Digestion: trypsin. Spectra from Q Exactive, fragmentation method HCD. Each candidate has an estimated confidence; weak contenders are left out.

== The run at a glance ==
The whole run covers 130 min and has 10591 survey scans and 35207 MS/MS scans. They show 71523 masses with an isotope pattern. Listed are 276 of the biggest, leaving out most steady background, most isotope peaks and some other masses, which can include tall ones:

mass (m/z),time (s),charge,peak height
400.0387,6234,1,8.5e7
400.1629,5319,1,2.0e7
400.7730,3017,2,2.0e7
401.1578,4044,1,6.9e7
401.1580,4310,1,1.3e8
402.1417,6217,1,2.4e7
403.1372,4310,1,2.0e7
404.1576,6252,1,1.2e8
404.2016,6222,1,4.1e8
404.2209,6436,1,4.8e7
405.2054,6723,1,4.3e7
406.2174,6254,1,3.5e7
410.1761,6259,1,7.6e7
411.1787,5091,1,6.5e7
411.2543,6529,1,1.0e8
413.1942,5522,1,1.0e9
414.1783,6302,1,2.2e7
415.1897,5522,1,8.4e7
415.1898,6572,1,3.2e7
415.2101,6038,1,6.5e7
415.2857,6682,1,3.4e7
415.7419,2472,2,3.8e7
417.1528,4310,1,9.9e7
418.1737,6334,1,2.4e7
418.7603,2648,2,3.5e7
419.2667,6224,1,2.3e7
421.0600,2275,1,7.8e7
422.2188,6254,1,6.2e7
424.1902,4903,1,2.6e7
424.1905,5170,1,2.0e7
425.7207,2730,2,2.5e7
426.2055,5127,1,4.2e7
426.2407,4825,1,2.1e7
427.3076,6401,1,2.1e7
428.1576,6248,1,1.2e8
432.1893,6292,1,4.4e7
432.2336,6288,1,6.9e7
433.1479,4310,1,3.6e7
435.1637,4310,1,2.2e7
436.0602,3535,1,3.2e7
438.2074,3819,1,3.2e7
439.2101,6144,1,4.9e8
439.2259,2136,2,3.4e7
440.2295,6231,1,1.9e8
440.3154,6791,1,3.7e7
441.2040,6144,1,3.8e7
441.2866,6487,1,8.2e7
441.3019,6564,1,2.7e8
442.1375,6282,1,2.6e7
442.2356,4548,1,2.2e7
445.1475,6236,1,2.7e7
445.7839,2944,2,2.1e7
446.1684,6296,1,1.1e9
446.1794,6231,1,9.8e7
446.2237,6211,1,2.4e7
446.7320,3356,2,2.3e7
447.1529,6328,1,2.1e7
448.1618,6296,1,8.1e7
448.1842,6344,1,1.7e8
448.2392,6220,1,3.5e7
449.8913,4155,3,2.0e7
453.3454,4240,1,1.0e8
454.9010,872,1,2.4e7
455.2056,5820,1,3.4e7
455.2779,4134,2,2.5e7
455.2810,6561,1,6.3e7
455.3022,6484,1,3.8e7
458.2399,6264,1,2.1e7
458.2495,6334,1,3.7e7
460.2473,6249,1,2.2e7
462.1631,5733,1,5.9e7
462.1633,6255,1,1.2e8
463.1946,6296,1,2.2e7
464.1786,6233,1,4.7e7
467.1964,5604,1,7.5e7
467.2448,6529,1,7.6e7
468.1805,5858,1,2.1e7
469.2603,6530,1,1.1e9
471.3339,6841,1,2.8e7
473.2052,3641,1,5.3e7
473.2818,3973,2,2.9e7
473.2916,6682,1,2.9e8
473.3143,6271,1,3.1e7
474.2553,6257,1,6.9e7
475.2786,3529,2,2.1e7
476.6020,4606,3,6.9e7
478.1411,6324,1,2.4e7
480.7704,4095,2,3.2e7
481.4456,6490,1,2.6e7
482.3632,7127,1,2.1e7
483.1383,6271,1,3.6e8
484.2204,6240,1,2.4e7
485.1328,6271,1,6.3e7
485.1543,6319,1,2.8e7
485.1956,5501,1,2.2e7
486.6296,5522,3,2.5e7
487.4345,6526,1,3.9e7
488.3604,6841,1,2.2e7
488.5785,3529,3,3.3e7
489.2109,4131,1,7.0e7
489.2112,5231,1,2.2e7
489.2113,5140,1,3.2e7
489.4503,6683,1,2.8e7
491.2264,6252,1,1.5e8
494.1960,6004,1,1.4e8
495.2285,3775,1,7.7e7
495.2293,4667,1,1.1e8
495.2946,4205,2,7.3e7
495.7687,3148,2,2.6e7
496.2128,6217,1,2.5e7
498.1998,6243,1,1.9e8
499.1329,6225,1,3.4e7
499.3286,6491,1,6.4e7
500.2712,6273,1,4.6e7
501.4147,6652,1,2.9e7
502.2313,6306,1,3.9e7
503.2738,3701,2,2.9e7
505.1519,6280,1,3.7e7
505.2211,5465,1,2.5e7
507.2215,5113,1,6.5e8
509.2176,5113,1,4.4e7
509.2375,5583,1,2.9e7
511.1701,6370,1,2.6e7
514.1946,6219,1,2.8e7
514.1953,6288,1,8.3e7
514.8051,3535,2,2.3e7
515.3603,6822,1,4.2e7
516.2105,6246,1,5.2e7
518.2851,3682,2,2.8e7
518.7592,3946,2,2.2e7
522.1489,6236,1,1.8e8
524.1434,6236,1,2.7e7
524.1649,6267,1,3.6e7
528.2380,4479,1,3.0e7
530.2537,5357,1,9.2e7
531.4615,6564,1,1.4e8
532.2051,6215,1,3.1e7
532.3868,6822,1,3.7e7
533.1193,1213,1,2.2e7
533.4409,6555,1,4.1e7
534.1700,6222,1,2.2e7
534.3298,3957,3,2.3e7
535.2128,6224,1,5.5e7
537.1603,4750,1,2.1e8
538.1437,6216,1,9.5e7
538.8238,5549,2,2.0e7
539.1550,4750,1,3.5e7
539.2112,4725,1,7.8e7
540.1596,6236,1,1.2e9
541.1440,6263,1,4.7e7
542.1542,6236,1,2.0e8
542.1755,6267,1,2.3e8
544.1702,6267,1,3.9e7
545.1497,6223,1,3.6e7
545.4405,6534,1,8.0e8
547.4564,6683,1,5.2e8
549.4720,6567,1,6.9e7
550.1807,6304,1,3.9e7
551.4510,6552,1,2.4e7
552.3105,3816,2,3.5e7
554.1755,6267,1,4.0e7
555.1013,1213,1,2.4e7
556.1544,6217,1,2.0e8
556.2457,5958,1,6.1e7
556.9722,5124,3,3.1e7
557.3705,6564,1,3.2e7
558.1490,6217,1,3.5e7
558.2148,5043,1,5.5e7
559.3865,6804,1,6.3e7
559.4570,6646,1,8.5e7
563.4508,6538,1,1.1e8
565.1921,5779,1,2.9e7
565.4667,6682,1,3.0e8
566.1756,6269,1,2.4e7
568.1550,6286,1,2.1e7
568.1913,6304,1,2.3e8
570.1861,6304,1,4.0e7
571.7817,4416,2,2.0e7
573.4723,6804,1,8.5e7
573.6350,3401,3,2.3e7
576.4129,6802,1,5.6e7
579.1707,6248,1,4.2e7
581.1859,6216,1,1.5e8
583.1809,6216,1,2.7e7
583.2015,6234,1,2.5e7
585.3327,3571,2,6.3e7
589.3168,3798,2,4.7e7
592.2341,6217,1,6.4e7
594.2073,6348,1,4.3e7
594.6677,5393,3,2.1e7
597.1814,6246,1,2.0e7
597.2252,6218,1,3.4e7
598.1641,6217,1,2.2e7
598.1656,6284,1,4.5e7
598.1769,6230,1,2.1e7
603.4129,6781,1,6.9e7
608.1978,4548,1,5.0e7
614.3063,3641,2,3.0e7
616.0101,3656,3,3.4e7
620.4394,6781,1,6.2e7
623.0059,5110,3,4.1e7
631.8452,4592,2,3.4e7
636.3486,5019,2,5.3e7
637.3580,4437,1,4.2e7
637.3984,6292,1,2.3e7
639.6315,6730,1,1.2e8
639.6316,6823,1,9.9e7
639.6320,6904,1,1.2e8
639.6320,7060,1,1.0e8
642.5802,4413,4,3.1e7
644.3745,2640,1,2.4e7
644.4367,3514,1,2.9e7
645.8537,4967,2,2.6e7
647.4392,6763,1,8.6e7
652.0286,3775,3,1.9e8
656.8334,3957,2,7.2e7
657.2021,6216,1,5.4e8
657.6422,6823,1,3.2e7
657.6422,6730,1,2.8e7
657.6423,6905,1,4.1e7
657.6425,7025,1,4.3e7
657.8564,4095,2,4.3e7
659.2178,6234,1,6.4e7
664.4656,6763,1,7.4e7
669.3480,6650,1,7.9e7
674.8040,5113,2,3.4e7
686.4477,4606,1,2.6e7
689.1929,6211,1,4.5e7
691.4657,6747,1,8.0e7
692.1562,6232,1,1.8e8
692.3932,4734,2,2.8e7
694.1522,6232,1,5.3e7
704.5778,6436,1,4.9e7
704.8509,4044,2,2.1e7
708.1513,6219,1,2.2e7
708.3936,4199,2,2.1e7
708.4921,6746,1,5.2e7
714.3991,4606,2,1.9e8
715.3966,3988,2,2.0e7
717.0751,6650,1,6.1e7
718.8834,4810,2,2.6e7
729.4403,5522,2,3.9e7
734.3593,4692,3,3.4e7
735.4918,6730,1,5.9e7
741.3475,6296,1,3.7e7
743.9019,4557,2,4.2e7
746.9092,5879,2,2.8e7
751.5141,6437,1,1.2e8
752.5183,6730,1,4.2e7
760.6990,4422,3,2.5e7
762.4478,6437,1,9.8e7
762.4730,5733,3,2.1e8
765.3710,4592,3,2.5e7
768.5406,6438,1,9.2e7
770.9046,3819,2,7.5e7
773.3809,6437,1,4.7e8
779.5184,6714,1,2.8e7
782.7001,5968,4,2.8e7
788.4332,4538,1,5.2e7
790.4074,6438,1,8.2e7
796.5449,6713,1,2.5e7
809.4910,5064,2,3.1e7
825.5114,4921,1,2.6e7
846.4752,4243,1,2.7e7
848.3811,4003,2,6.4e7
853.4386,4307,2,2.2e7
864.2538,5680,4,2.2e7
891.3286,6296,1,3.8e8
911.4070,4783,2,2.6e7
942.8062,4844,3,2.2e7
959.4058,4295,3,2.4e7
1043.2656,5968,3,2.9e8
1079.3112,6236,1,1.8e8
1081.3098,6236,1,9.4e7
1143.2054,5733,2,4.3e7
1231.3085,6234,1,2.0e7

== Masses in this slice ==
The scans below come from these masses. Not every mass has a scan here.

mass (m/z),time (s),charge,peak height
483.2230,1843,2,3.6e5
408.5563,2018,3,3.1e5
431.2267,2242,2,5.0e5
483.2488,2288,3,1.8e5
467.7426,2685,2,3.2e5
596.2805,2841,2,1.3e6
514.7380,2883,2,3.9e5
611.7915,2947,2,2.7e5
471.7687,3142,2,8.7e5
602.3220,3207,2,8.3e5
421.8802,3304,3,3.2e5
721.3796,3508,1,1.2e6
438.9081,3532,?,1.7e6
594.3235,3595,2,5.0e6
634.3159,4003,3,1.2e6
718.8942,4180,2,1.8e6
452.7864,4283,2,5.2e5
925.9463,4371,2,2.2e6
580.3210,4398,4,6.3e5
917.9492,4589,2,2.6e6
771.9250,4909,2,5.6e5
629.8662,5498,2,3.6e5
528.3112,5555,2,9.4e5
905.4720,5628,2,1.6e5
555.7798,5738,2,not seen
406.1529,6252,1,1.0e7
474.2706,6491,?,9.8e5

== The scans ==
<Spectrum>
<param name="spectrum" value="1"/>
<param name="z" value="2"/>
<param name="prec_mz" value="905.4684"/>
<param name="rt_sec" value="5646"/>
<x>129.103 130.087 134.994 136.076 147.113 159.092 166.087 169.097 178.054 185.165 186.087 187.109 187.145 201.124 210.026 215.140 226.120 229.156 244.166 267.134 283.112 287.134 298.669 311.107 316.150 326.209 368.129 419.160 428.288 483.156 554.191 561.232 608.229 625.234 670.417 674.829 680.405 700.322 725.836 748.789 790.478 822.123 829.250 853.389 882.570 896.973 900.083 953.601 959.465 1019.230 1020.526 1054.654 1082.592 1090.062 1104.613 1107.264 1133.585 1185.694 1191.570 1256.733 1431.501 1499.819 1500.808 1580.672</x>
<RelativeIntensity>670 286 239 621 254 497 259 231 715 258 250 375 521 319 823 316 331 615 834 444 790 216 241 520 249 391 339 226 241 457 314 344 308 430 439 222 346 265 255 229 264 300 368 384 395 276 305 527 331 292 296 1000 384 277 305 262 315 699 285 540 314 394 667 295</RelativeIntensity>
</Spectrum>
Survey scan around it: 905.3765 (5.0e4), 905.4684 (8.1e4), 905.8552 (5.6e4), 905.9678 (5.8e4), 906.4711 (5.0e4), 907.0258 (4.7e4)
Proposed peptide: M(+15.99)YGDAAMTALVLEALPK
Estimated confidence: high, 99%
Explained peaks: 147.113: y1; 244.166: y2; 428.288: y4; 670.417: y6; 882.570: y8; 953.601: y9; 1054.654: y10; 1185.694: y11; 1256.733: y12; 1499.819: y15; 311.107: b2; 368.129: b3; 483.156: b4; 554.191: b5; 625.234: b6; 129.103: y1-H2O; 130.087: y1-NH3; 419.160: b4-CH4SO; 561.232: b6-CH4SO; 283.112: a2; 136.076: immonium Y

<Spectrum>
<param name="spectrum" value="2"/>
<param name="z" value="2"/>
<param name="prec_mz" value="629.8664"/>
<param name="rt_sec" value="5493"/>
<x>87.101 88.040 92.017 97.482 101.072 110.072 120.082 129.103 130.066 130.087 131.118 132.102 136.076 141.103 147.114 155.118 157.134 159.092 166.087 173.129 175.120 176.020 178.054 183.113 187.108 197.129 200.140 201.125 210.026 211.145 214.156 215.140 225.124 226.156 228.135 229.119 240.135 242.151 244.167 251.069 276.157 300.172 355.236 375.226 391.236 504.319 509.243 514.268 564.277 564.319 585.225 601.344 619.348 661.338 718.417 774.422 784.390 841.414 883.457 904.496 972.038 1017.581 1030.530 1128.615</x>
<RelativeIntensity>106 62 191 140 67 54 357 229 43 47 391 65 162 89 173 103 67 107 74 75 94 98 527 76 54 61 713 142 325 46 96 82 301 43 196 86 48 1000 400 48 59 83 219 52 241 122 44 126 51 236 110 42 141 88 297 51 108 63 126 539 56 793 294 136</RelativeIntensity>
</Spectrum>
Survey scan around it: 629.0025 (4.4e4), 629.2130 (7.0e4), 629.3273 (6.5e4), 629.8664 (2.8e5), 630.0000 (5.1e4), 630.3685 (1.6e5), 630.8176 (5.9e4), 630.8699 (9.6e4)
Proposed peptide: LQLWVDIFPK
Estimated confidence: high, 99%
Explained peaks: 147.114: y1; 244.167: y2; 391.236: y3; 504.319: y4; 619.348: y5; 718.417: y6; 904.496: y7; 1017.581: y8; 242.151: b2; 355.236: b3; 129.103: y1-H2O; 130.087: y1-NH3; 226.156: y2-H2O; 1128.615: y9-NH3; 564.319: y9-H2O 2+; 225.124: b2-NH3; 214.156: a2; 201.125: DI-CO internal; 229.119: DI internal; 300.172: LW internal; 514.268: LWVD internal; 88.040: immonium D; 101.072: immonium Q; 120.082: immonium F; 159.092: immonium W

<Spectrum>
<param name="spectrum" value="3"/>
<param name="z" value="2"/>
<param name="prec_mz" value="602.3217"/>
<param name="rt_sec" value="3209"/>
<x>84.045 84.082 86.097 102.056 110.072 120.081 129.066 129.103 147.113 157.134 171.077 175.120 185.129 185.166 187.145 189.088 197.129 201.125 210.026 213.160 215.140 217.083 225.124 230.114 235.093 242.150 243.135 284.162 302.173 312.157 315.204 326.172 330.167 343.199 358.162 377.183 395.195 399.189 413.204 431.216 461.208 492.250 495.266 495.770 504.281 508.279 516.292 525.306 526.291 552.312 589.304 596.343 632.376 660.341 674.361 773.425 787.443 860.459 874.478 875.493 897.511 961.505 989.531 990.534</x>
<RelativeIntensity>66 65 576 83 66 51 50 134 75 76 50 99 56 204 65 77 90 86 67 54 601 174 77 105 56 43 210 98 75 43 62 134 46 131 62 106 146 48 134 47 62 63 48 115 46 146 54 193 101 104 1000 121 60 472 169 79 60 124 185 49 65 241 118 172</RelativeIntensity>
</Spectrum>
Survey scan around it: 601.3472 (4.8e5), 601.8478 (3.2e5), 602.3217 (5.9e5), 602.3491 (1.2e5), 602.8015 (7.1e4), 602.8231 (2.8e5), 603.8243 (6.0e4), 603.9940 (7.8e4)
Proposed peptide: EITSLAPPTM(+15.99)K
Estimated confidence: high, 99%
Explained peaks: 147.113: y1; 395.195: y3; 492.250: y4; 589.304: y5; 660.341: y6; 773.425: y7; 860.459: y8; 961.505: y9; 243.135: b2; 431.216: b4; 129.103: y1-H2O; 377.183: y3-H2O; 525.306: y5-CH4SO; 596.343: y6-CH4SO; 897.511: y9-CH4SO; 225.124: b2-H2O; 326.172: b3-H2O; 413.204: b4-H2O; 526.291: b5-H2O; 102.056: a1; 215.140: a2; 157.134: LA-CO internal; 171.077: TS-H2O internal; 185.129: LA internal; 189.088: TS internal; 201.125: SL internal; 284.162: ITS-H2O internal; 302.173: ITS internal; 84.045: immonium E-H2O; 84.082: immonium K-NH3; 86.097: immonium L/I

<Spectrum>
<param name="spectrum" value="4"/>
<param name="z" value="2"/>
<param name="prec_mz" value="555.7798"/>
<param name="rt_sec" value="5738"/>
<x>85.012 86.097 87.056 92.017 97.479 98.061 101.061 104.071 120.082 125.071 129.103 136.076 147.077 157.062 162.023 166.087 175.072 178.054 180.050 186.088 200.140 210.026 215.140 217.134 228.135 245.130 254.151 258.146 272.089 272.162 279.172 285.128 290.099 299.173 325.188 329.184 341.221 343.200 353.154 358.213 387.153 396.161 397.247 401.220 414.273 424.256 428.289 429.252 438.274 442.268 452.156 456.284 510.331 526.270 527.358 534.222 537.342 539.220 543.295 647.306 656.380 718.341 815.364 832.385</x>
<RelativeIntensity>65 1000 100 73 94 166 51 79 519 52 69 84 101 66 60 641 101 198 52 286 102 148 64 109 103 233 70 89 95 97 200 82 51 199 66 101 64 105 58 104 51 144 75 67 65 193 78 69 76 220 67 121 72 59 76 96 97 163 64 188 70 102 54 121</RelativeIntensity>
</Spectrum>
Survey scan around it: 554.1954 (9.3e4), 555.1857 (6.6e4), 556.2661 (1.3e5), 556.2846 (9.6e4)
Proposed peptide: SSDPFIANLF
Estimated confidence: high, 99%
Explained peaks: 166.087: y1; 279.172: y2; 175.072: b2; 290.099: b3; 387.153: b4; 534.222: b5; 647.306: b6; 718.341: b7; 832.385: b8; 157.062: b2-H2O; 272.089: b3-H2O; 815.364: b8-NH3; 147.077: a2; 186.088: AN internal; 200.140: NL-CO internal; 217.134: PF-CO internal; 228.135: NL internal; 245.130: PF internal; 299.173: IAN internal; 358.213: PFI internal; 429.252: PFIA internal; 543.295: PFIAN internal; 656.380: PFIANL internal; 86.097: immonium L/I; 87.056: immonium N; 120.082: immonium F

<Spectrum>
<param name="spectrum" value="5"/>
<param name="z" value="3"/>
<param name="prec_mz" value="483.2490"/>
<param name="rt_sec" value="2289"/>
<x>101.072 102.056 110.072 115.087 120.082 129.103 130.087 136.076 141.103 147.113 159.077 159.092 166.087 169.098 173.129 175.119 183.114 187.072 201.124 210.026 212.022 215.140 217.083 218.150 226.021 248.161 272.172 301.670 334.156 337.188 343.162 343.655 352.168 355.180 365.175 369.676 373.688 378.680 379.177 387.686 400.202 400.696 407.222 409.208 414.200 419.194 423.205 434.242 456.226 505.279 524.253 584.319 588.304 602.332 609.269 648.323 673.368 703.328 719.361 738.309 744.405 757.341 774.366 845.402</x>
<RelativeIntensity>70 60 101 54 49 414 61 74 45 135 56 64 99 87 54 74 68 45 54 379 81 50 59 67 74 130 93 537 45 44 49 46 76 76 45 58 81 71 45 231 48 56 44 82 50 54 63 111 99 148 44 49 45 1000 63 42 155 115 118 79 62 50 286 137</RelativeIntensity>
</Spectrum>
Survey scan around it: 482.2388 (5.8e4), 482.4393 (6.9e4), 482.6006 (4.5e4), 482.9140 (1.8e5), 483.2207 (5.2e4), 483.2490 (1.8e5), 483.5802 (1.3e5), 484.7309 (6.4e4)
Proposed peptide: KKDDTDAAPAWTK isolated at M+1
Estimated confidence: high, 99%
Explained peaks: 147.113: y1; 248.161: y2; 434.242: y3; 505.279: y4; 602.332: y5; 301.670: y5 2+; 673.368: y6; 337.188: y6 2+; 744.405: y7; 129.103: b2 2+; 588.304: b5; 703.328: b6; 352.168: b6 2+; 774.366: b7; 387.686: b7 2+; 845.402: b8; 423.205: b8 2+; 130.087: y1-NH3; 584.319: y5-H2O; 343.162: b6-H2O 2+; 343.655: b6-NH3 2+; 757.341: b7-NH3; 378.680: b7-H2O 2+; 379.177: b7-NH3 2+; 414.200: b8-H2O 2+; 141.103: AP-CO internal; 159.077: DA-CO internal; 169.098: AP internal; 187.072: DA internal; 217.083: DT internal; 355.180: PAW internal; 456.226: PAWT internal; 159.092: immonium W

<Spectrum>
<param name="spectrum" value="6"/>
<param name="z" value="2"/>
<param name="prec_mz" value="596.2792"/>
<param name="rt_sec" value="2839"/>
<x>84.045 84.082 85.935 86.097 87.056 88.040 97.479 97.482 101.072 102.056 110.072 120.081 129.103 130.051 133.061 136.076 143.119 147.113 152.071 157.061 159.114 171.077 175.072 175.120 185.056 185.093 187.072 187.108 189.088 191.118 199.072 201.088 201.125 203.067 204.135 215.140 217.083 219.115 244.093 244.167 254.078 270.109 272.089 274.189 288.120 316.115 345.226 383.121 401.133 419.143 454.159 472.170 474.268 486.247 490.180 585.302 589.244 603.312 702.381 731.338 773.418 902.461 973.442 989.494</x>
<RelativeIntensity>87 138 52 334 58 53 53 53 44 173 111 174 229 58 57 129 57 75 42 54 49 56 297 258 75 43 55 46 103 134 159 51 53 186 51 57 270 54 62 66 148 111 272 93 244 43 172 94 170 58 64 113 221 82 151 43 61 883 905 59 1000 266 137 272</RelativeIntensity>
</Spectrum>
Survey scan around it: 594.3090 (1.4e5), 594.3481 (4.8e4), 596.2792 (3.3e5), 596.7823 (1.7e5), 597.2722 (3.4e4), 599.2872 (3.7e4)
Proposed peptide: DSSEAVEEAVR
Estimated confidence: high, 99%
Explained peaks: 175.120: y1; 274.189: y2; 345.226: y3; 474.268: y4; 603.312: y5; 702.381: y6; 773.418: y7; 902.461: y8; 989.494: y9; 203.067: b2; 419.143: b4; 490.180: b5; 589.244: b6; 585.302: y5-H2O; 486.247: y9-H2O 2+; 185.056: b2-H2O; 272.089: b3-H2O; 401.133: b4-H2O; 472.170: b5-H2O; 88.040: a1; 175.072: a2; 189.088: SE-CO internal; 199.072: SE-H2O internal; 201.088: EA internal; 217.083: SE internal; 270.109: SEA-H2O internal; 288.120: SEA internal; 84.045: immonium E-H2O; 102.056: immonium E

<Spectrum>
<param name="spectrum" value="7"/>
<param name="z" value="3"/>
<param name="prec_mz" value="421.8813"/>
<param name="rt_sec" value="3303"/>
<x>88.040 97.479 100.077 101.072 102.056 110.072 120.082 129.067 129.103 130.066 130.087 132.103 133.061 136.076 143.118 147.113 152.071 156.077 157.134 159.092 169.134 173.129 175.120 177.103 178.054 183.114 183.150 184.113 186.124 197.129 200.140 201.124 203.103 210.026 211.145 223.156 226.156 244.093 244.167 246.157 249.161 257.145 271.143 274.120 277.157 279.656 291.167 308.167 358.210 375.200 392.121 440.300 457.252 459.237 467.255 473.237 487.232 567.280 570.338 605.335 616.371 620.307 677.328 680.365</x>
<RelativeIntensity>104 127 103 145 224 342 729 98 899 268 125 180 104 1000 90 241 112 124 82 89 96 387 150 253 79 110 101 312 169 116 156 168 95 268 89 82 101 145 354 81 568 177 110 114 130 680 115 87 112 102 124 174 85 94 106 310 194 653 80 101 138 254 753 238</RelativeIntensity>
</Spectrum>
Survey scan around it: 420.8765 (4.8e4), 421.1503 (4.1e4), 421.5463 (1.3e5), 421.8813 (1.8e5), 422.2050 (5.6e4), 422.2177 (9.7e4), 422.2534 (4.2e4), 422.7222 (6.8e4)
Proposed peptide: GKDWVGFDNPK isolated at M+1
Estimated confidence: high, 99%
Explained peaks: 147.113: y1; 244.167: y2; 358.210: y3; 473.237: y4; 620.307: y5; 677.328: y6; 186.124: b2; 487.232: b4; 129.103: y1-H2O; 130.087: y1-NH3; 226.156: y2-H2O; 459.237: a4; 88.040: immonium D; 120.082: immonium F; 159.092: immonium W

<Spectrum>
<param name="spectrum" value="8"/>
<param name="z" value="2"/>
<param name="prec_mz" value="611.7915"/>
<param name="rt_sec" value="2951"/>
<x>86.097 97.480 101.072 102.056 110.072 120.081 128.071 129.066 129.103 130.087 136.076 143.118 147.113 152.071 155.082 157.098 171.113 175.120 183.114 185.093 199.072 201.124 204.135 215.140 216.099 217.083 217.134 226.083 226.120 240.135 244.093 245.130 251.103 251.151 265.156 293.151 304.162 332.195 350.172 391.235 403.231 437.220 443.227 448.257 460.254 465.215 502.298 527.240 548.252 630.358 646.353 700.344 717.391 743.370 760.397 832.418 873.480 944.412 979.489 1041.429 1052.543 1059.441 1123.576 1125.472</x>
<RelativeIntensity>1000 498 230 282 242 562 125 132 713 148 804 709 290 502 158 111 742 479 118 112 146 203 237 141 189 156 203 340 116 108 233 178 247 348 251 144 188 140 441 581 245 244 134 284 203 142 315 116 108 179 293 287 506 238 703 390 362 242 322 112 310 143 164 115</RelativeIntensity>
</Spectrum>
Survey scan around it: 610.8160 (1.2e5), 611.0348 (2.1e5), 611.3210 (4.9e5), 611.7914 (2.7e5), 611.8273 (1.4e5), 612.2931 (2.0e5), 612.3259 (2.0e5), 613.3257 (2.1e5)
Proposed peptide: ENFDSQVVER
Estimated confidence: high, 99%
Explained peaks: 175.120: y1; 304.162: y2; 403.231: y3; 502.298: y4; 630.358: y5; 717.391: y6; 832.418: y7; 979.489: y8; 244.093: b2; 226.083: b2-H2O; 102.056: a1; 216.099: a2; 101.072: immonium Q; 120.081: immonium F

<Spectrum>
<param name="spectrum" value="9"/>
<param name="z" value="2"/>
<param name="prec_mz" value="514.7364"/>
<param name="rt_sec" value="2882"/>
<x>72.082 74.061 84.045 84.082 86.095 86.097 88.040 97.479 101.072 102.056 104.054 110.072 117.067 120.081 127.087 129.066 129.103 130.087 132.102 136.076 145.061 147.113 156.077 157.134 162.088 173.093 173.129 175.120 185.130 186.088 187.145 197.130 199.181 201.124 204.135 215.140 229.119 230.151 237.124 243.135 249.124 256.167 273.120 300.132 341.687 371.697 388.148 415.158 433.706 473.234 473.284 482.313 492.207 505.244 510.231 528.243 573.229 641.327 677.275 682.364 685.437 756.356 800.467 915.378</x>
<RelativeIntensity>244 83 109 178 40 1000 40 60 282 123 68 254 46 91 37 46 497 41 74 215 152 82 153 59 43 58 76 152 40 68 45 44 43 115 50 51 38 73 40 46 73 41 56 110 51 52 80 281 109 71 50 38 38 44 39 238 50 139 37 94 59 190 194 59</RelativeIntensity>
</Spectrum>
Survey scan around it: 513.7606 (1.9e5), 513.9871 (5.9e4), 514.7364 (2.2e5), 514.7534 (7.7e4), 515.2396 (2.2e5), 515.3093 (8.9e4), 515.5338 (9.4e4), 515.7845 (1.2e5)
Proposed peptide: SGQDLLDSGH
Estimated confidence: high, 99%
Explained peaks: 156.077: y1; 300.132: y3; 415.158: y4; 528.243: y5; 641.327: y6; 756.356: y7; 145.061: b2; 273.120: b3; 388.148: b4; 510.231: y5-H2O; 433.706: y8-H2O 2+; 117.067: a2; 84.045: immonium Q-NH3; 86.097: immonium L/I; 88.040: immonium D; 101.072: immonium Q; 110.072: immonium H

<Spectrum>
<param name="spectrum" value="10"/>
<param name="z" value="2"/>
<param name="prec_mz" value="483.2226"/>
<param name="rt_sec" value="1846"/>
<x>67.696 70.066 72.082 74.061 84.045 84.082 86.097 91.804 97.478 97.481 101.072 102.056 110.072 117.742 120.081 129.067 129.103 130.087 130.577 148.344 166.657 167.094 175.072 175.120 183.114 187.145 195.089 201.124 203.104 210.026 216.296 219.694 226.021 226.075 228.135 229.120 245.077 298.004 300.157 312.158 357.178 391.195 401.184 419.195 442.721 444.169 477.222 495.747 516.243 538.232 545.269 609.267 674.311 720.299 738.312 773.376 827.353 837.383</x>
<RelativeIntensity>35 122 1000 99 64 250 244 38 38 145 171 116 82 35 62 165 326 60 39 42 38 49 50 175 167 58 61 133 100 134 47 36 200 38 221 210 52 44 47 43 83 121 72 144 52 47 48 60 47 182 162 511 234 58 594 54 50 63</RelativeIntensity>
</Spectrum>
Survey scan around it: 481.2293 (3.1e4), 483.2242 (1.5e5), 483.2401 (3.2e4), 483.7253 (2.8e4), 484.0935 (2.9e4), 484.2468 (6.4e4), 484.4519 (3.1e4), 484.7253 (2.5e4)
Proposed peptide: GAVEAM(+15.99)TDR
Estimated confidence: high, 99%
Explained peaks: 175.120: y1; 391.195: y3; 538.232: y4; 609.267: y5; 738.312: y6; 837.383: y7; 419.195: y7 2+; 129.067: b2; 228.135: b3; 357.178: b4; 545.269: y5-CH4SO; 674.311: y6-CH4SO; 720.299: y6-H2O; 101.072: a2; 201.124: VE-CO internal; 229.120: VE internal; 300.157: AVE internal; 72.082: immonium V; 74.061: immonium T; 84.045: immonium E-H2O; 102.056: immonium E

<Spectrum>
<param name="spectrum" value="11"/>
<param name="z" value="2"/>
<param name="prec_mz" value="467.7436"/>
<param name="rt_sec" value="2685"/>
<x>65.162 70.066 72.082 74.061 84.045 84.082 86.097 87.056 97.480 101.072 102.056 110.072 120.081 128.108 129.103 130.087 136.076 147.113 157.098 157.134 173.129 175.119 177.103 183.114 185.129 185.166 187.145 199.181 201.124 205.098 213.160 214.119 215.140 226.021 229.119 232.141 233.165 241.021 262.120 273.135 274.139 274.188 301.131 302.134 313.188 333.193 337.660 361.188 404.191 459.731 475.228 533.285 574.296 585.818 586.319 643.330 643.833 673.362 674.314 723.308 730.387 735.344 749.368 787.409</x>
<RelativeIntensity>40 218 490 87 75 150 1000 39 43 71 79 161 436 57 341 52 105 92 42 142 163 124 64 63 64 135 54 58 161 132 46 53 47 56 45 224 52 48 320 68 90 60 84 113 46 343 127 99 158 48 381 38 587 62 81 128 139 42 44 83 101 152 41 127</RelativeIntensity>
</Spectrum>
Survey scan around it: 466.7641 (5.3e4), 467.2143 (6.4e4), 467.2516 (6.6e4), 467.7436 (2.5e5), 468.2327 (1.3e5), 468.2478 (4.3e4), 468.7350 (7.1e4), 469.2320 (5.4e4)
Proposed peptide: FGGVVAGDGR
Estimated confidence: high, 99%
Explained peaks: 175.119: y1; 232.141: y2; 404.191: y4; 475.228: y5; 574.296: y6; 673.362: y7; 730.387: y8; 787.409: y9; 205.098: b2; 262.120: b3; 361.188: b4; 177.103: a2; 333.193: a4; 214.119: GGV internal; 313.188: GGVV internal; 72.082: immonium V; 120.081: immonium F

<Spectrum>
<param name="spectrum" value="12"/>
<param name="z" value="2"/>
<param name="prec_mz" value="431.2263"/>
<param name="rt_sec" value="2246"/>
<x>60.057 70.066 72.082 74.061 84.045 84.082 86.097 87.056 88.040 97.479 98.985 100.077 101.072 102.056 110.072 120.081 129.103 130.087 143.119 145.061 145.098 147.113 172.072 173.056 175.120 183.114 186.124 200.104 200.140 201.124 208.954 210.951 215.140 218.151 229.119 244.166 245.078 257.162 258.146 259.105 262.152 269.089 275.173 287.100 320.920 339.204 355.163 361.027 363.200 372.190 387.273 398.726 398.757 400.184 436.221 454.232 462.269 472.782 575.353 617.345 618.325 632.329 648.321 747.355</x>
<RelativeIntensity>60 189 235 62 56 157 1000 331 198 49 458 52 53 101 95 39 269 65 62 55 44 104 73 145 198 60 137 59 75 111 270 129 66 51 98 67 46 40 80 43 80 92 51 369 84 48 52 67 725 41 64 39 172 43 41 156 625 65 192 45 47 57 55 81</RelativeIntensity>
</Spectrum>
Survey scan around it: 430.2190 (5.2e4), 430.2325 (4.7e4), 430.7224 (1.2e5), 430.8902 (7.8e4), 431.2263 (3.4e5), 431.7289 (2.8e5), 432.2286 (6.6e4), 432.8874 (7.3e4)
Proposed peptide: DGNLVTSR
Estimated confidence: high, 99%
Explained peaks: 175.120: y1; 262.152: y2; 363.200: y3; 462.269: y4; 575.353: y5; 173.056: b2; 287.100: b3; 400.184: b4; 269.089: b3-H2O; 88.040: a1; 145.061: a2; 259.105: a3; 372.190: a4; 172.072: GN internal; 183.114: VT-H2O internal; 201.124: VT internal; 72.082: immonium V; 74.061: immonium T; 86.097: immonium L/I; 87.056: immonium N

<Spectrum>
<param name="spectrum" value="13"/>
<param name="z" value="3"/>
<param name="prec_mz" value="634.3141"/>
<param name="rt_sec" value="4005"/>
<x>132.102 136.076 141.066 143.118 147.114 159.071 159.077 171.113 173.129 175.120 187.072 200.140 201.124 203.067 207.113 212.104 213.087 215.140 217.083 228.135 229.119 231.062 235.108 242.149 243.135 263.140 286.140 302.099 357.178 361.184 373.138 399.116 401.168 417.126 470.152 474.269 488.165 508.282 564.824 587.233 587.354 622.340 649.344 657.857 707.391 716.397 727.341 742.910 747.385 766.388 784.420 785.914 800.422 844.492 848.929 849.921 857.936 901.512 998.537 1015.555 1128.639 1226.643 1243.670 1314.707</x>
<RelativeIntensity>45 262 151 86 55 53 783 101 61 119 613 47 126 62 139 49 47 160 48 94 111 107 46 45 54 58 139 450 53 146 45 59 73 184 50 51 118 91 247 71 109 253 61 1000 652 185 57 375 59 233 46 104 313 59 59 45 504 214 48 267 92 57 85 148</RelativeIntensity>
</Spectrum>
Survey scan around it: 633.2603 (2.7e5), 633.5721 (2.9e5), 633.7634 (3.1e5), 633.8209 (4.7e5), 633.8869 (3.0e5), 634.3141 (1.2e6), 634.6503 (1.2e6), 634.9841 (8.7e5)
Proposed peptide: DADDAVADLNGKELLGER
Estimated confidence: high, 99%
Explained peaks: 175.120: y1; 361.184: y3; 474.269: y4; 587.354: y5; 716.397: y6; 844.492: y7; 901.512: y8; 1015.555: y9; 508.282: y9 2+; 1128.639: y10; 564.824: y10 2+; 1243.670: y11; 622.340: y11 2+; 1314.707: y12; 657.857: y12 2+; 707.391: y13 2+; 742.910: y14 2+; 800.422: y15 2+; 857.936: y16 2+; 187.072: b2; 302.099: b3; 417.126: b4; 488.165: b5; 587.233: b6; 998.537: y9-NH3; 1226.643: y11-NH3; 649.344: y12-NH3 2+; 848.929: y16-H2O 2+; 399.116: b4-H2O; 470.152: b5-H2O; 159.077: a2; 143.118: AV-CO internal; 171.113: AV internal; 200.140: LN-CO internal; 201.124: DL-CO internal; 203.067: DD-CO internal; 215.140: EL-CO internal; 228.135: LN internal; 229.119: DL internal; 231.062: DD internal; 242.149: AVA internal; 243.135: EL internal; 286.140: DAV internal; 357.178: DAVA internal; 373.138: ADDA internal; 401.168: DDAV internal

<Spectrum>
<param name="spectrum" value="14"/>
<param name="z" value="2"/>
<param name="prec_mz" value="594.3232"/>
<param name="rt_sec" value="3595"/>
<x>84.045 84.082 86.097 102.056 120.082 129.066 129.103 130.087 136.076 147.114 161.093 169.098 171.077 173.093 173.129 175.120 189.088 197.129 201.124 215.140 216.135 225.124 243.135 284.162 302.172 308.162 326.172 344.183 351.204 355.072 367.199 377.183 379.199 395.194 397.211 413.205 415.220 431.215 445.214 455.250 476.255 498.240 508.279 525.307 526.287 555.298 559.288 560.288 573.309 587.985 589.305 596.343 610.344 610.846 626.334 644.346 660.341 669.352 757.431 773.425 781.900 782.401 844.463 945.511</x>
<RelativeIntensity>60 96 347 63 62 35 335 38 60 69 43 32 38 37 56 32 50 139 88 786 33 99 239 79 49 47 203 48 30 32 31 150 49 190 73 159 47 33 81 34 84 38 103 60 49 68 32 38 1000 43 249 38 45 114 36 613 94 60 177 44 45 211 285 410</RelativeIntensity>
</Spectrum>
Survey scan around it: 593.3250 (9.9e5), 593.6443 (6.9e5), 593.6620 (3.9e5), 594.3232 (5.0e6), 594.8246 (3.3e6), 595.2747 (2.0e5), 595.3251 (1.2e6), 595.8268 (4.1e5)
Compared with scan 3, the neutral mass is about 16.00 Da lighter. Recurring here: that scan's b2, b4 and y1. Shifted by that mass: that scan's y3 to 379.199, y4 to 476.255, y5 to 573.309, y6 to 644.346, y7 to 757.431.
Proposed peptide: EITSLAPPTMK
Estimated confidence: high, 99%
Explained peaks: 147.114: y1; 379.199: y3; 476.255: y4; 573.309: y5; 644.346: y6; 757.431: y7; 844.463: y8; 945.511: y9; 243.135: b2; 344.183: b3; 431.215: b4; 129.103: y1-H2O; 130.087: y1-NH3; 555.298: y5-H2O; 626.334: y6-H2O; 225.124: b2-H2O; 326.172: b3-H2O; 413.205: b4-H2O; 526.287: b5-H2O; 102.056: a1; 215.140: a2; 161.093: TS-CO internal; 169.098: AP internal; 171.077: TS-H2O internal; 173.129: SL-CO internal; 189.088: TS internal; 201.124: SL internal; 284.162: ITS-H2O internal; 302.172: ITS internal; 367.199: APPT internal; 84.045: immonium E-H2O; 84.082: immonium K-NH3; 86.097: immonium L/I

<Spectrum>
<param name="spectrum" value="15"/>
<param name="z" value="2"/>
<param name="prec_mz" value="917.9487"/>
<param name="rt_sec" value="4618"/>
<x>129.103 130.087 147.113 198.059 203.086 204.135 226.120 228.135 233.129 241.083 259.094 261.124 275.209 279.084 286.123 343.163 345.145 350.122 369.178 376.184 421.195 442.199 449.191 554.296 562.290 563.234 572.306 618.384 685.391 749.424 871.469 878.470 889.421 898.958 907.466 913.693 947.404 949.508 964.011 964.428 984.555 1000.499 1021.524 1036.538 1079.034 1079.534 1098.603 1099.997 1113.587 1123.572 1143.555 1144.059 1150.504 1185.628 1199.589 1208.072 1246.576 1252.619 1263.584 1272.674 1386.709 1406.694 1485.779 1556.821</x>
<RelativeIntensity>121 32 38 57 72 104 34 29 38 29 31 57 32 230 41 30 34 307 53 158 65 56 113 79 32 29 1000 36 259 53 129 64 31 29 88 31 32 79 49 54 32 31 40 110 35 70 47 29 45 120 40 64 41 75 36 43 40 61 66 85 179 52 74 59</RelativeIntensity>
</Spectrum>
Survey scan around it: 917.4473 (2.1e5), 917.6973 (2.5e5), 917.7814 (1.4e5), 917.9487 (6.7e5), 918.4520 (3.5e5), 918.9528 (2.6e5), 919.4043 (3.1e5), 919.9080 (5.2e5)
Proposed peptide: MM(+15.99)AVNSSNLWLPVGDGK
Estimated confidence: low, 60%
Other candidates: M(+15.99)MAVNSSNLWLPVGDGK - very low, 35%
Positional isomers that this scan does not fully resolve.
Explained peaks for the leading candidate: 147.113: y1; 204.135: y2; 376.184: y4; 572.306: y6; 685.391: y7; 871.469: y8; 984.555: y9; 1098.603: y10; 1185.628: y11; 1272.674: y12; 1386.709: y13; 1485.779: y14; 1556.821: y15; 279.084: b2; 350.122: b3; 449.191: b4; 563.234: b5; 964.428: b9; 1150.504: b10; 1263.584: b11; 129.103: y1-H2O; 130.087: y1-NH3; 554.296: y6-H2O; 286.123: b3-CH4SO; 947.404: b9-NH3; 1199.589: b11-CH4SO; 1246.576: b11-NH3; 421.195: a4; 228.135: NL internal; 369.178: PVGD internal

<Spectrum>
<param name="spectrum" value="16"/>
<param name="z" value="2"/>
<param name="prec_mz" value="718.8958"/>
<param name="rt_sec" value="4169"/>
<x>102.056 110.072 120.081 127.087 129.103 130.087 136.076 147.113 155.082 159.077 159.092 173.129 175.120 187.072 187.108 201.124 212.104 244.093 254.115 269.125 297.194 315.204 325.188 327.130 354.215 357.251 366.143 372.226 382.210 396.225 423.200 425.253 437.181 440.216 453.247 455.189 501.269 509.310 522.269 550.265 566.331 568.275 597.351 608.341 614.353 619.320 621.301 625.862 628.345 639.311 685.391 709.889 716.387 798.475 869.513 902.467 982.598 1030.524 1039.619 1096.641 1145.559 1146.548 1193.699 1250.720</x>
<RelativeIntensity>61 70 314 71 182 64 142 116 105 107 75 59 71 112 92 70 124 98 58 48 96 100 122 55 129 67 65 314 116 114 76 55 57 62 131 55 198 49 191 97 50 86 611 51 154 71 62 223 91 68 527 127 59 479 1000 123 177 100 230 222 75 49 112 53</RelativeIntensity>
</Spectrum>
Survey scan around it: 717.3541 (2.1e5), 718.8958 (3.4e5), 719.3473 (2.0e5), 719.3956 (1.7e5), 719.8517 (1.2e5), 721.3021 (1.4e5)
Proposed peptide: DAGPGGLAIAIEGPAK
Estimated confidence: high, 99%
Explained peaks: 147.113: y1; 315.204: y3; 372.226: y4; 501.269: y5; 614.353: y6; 685.391: y7; 798.475: y8; 869.513: y9; 982.598: y10; 1039.619: y11; 1096.641: y12; 1193.699: y13; 597.351: y13 2+; 1250.720: y14; 625.862: y14 2+; 187.072: b2; 244.093: b3; 455.189: b6; 568.275: b7; 639.311: b8; 129.103: y1-H2O; 130.087: y1-NH3; 201.124: y2-NH3; 297.194: y3-H2O; 354.215: y4-H2O; 437.181: b6-H2O; 550.265: b7-H2O; 621.301: b8-H2O; 159.077: a2; 709.889: parent-H2O 2+; 127.087: GP-CO internal; 155.082: GP internal; 212.104: GPG internal; 269.125: GPGG internal; 325.188: PGGL internal; 396.225: PGGLA internal; 509.310: PGGLAI internal; 102.056: immonium E

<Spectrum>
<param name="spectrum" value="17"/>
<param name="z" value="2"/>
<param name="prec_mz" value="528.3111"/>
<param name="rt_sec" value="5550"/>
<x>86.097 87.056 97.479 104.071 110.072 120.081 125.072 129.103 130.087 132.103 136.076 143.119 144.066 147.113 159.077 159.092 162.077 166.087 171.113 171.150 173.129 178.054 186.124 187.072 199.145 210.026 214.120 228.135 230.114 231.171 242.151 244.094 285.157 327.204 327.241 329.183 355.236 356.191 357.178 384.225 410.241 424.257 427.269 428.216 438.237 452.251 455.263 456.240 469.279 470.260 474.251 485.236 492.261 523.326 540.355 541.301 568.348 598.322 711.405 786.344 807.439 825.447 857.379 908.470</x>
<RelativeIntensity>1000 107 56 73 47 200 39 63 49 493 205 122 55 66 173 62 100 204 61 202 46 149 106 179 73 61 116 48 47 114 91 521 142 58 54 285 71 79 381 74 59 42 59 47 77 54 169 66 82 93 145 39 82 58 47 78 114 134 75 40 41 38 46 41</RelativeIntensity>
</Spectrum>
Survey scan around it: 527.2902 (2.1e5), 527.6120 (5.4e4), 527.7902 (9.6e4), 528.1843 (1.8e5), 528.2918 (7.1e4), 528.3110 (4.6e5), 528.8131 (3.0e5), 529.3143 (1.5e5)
Proposed peptide: DAGIIAGLNVL
Estimated confidence: high, 99%
Explained peaks: 132.103: y1; 231.171: y2; 187.072: b2; 244.094: b3; 357.178: b4; 470.260: b5; 541.301: b6; 598.322: b7; 711.405: b8; 825.447: b9; 327.204: y3-H2O; 452.251: b5-H2O; 807.439: b9-H2O; 159.077: a2; 329.183: a4; 143.119: GI-CO internal; 171.113: GI internal; 186.124: NV-CO internal; 214.120: NV internal; 228.135: LN internal; 242.151: AGI internal; 285.157: GLN internal; 355.236: AGII internal; 356.191: AGLN internal; 384.225: GLNV internal; 86.097: immonium L/I; 87.056: immonium N

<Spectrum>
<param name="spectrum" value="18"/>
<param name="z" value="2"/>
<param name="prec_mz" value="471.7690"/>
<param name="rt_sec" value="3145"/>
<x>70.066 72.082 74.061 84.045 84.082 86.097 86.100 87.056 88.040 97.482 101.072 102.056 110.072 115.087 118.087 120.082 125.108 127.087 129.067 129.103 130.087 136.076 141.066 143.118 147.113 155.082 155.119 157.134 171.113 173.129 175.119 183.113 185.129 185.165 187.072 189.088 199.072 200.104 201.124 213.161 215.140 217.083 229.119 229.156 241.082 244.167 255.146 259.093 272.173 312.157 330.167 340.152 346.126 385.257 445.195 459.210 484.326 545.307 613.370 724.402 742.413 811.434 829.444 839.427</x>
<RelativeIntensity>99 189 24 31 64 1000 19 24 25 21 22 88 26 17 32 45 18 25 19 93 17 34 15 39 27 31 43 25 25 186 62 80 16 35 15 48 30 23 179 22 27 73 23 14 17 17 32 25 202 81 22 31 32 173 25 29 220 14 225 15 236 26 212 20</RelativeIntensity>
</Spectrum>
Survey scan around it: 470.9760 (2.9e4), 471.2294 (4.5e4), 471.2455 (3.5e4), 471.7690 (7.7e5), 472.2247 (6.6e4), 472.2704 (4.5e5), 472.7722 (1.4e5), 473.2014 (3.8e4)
Proposed peptide: ESLEVIPR
Estimated confidence: high, 99%
Explained peaks: 175.119: y1; 272.173: y2; 385.257: y3; 484.326: y4; 613.370: y5; 217.083: b2; 330.167: b3; 459.210: b4; 255.146: y2-NH3; 199.072: b2-H2O; 312.157: b3-H2O; 102.056: a1; 189.088: a2; 173.129: SL-CO internal; 183.113: SL-H2O internal; 185.165: VI-CO internal; 201.124: SL internal; 213.161: VI internal; 229.119: EV internal; 70.066: immonium P; 72.082: immonium V; 84.045: immonium E-H2O; 86.097: immonium L/I

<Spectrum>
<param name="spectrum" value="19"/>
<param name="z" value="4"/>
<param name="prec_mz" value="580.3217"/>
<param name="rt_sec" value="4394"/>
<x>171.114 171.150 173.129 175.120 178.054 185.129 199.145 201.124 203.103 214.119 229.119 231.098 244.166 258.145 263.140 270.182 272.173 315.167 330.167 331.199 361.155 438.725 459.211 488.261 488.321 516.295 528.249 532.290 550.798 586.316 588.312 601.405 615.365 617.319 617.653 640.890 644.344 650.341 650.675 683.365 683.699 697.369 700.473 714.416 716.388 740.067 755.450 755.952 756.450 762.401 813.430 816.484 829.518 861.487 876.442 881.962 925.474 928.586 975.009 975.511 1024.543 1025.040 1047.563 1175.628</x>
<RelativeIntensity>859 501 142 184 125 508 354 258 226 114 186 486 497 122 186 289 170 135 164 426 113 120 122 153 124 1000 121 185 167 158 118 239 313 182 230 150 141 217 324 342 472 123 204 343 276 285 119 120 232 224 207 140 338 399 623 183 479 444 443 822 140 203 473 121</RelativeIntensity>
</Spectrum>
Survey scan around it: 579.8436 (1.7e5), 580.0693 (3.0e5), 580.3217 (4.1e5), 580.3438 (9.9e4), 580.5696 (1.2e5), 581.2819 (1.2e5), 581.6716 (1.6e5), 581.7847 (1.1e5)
Proposed peptide: VAVVVSHELAHQWFGNIVSPK isolated at M+1
Estimated confidence: high, 99%
Explained peaks: 244.166: y2; 331.199: y3; 714.416: y7; 861.487: y8; 1047.563: y9; 1175.628: y10; 588.312: y10 2+; 813.430: y14 2+; 881.962: y15 2+; 925.474: y16 2+; 617.319: y16 3+; 975.009: y17 2+; 650.341: y17 3+; 1024.543: y18 2+; 683.365: y18 3+; 716.388: y19 3+; 740.067: y20 3+; 171.114: b2; 270.182: b3; 617.653: y16 3+ isotope; 650.675: y17 3+ isotope; 683.699: y18 3+ isotope; 975.511: y17 2+ isotope; 1025.040: y18 2+ isotope

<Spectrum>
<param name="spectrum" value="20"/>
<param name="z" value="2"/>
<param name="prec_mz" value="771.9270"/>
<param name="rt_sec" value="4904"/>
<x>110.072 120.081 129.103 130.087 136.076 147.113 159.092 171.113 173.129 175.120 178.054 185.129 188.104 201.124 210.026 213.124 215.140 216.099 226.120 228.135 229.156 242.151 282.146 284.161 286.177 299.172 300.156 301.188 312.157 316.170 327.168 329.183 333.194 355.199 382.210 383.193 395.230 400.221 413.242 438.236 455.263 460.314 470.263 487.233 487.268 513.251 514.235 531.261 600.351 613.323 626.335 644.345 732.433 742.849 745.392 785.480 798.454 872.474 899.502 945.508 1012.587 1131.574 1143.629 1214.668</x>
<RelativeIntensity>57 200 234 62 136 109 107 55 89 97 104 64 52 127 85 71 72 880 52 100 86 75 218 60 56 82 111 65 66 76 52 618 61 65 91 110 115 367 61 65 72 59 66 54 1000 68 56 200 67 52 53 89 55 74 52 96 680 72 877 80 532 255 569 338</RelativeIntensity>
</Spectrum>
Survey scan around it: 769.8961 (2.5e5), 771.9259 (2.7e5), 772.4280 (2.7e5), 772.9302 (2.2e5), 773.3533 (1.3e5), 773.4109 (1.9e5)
Proposed peptide: TNLAMITPTLPGWK
Estimated confidence: high, 99%
Explained peaks: 147.113: y1; 333.194: y2; 487.268: y4; 600.351: y5; 798.454: y7; 899.502: y8; 1012.587: y9; 1143.629: y10; 1214.668: y11; 216.099: b2; 329.183: b3; 400.221: b4; 531.261: b5; 644.345: b6; 745.392: b7; 129.103: y1-H2O; 130.087: y1-NH3; 316.170: y2-NH3; 312.157: b3-NH3; 382.210: b4-H2O; 383.193: b4-NH3; 513.251: b5-H2O; 514.235: b5-NH3; 626.335: b6-H2O; 188.104: a2; 301.188: a3; 185.129: LA internal; 215.140: IT internal; 228.135: NL internal; 282.146: TPT-H2O internal; 299.172: NLA internal; 300.156: TPT internal; 413.242: ITPT internal; 159.092: immonium W

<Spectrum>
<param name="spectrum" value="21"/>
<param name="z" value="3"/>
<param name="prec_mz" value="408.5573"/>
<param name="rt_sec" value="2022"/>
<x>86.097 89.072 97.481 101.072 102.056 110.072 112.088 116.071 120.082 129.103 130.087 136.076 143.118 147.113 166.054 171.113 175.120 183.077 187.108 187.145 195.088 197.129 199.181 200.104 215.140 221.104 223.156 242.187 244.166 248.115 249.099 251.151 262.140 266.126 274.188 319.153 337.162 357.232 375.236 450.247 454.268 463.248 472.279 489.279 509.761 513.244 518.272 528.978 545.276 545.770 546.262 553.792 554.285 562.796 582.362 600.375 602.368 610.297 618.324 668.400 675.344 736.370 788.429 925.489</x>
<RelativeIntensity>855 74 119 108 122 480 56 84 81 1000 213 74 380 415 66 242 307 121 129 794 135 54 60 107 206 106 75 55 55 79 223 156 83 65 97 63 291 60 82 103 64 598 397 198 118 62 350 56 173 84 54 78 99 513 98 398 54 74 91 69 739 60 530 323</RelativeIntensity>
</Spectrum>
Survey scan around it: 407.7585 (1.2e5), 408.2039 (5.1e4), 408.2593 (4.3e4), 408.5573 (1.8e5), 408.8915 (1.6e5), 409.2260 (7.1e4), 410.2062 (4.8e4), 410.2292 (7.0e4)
Proposed peptide: VAQHLGENTVR
Estimated confidence: high, 99%
Explained peaks: 175.120: y1; 274.188: y2; 375.236: y3; 489.279: y4; 618.324: y5; 675.344: y6; 788.429: y7; 925.489: y8; 463.248: y8 2+; 562.796: y10 2+; 171.113: b2; 518.272: y9-H2O 2+; 553.792: y10-H2O 2+; 554.285: y10-NH3 2+; 143.118: a2; 200.104: AQ internal; 223.156: HL-CO internal; 251.151: HL internal; 266.126: QH internal; 337.162: AQH internal; 450.247: AQHL internal; 86.097: immonium L/I; 101.072: immonium Q; 102.056: immonium E; 110.072: immonium H; 112.088: immonium R-NH3

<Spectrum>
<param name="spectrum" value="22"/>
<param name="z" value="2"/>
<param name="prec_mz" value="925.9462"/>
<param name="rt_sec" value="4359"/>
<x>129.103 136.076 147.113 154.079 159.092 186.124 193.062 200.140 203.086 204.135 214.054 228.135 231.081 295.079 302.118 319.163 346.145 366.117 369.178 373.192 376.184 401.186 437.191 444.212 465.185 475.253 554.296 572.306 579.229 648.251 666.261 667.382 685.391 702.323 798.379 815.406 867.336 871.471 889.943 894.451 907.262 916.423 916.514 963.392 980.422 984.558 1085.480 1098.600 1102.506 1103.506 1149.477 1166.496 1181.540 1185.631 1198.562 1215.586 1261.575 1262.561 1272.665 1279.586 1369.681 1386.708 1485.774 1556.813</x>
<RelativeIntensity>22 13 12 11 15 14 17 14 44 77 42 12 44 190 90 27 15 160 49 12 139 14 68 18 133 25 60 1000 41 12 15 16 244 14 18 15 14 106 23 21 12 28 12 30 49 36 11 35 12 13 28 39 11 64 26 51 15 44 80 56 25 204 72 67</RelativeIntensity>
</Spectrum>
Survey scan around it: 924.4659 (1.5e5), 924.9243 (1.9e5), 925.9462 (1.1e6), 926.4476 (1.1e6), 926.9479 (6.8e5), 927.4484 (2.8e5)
Proposed peptide: M(+15.99)M(+15.99)AVNSSNLWLPVGDGK
Estimated confidence: high, 99%
Explained peaks: 147.113: y1; 204.135: y2; 319.163: y3; 376.184: y4; 475.253: y5; 572.306: y6; 685.391: y7; 871.471: y8; 984.558: y9; 1098.600: y10; 1185.631: y11; 1272.665: y12; 1386.708: y13; 1485.774: y14; 1556.813: y15; 295.079: b2; 366.117: b3; 465.185: b4; 579.229: b5; 666.261: b6; 867.336: b8; 980.422: b9; 1166.496: b10; 1279.586: b11; 129.103: y1-H2O; 186.124: y2-H2O; 554.296: y6-H2O; 667.382: y7-H2O; 1369.681: y13-NH3; 231.081: b2-CH4SO; 302.118: b3-CH4SO; 401.186: b4-CH4SO; 648.251: b6-H2O; 916.423: b9-CH4SO; 963.392: b9-NH3; 1102.506: b10-CH4SO; 1149.477: b10-NH3; 1215.586: b11-CH4SO; 1261.575: b11-H2O; 1262.561: b11-NH3; 437.191: a4; 200.140: NL-CO internal; 228.135: NL internal; 369.178: PVGD internal; 159.092: immonium W; 1103.506: b10-CH4SO isotope

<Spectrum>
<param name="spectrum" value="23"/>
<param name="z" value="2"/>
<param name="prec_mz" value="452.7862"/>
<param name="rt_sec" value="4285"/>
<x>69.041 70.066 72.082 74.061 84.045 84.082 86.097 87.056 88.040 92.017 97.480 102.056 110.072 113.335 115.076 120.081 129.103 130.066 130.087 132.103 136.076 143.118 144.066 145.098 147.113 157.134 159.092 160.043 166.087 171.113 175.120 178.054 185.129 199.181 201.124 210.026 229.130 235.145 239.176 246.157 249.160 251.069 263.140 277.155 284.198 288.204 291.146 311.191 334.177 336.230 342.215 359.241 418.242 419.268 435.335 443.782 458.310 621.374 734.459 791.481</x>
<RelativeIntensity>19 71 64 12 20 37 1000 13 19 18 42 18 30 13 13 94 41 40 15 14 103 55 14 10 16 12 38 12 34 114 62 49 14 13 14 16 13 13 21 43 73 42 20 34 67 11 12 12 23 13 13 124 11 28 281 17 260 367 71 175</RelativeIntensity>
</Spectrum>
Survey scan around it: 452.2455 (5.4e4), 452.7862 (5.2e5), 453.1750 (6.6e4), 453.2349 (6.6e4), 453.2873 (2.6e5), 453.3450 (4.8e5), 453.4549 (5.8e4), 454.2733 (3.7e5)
Proposed peptide: LGLYVLAR
Estimated confidence: high, 99%
Explained peaks: 175.120: y1; 246.157: y2; 359.241: y3; 458.310: y4; 621.374: y5; 311.191: y5 2+; 734.459: y6; 791.481: y7; 171.113: b2; 284.198: b3; 229.130: y2-NH3; 342.215: y3-NH3; 143.118: a2; 443.782: parent-H2O 2+; 157.134: LA-CO internal; 185.129: LA internal; 235.145: YV-CO internal; 249.160: LY-CO internal; 263.140: YV internal; 277.155: LY internal; 334.177: GLY internal; 72.082: immonium V; 86.097: immonium L/I; 136.076: immonium Y

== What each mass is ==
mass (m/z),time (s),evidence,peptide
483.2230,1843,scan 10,GAVEAM(+15.99)TDR
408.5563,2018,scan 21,VAQHLGENTVR
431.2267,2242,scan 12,DGNLVTSR
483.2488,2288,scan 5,KKDDTDAAPAWTK isolated at M+1
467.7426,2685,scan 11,FGGVVAGDGR
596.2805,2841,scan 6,DSSEAVEEAVR
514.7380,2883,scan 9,SGQDLLDSGH
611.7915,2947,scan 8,ENFDSQVVER
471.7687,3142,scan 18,ESLEVIPR
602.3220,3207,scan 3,EITSLAPPTM(+15.99)K
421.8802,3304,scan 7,GKDWVGFDNPK isolated at M+1
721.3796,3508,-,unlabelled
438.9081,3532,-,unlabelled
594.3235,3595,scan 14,EITSLAPPTMK
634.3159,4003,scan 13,DADDAVADLNGKELLGER
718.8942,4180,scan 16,DAGPGGLAIAIEGPAK
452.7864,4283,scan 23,LGLYVLAR
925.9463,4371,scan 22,M(+15.99)M(+15.99)AVNSSNLWLPVGDGK
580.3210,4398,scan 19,VAVVVSHELAHQWFGNIVSPK isolated at M+1
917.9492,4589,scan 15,MM(+15.99)AVNSSNLWLPVGDGK (site uncertain)
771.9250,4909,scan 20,TNLAMITPTLPGWK
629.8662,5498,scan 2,LQLWVDIFPK
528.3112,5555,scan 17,DAGIIAGLNVL
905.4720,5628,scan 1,M(+15.99)YGDAAMTALVLEALPK
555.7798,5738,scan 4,SSDPFIANLF
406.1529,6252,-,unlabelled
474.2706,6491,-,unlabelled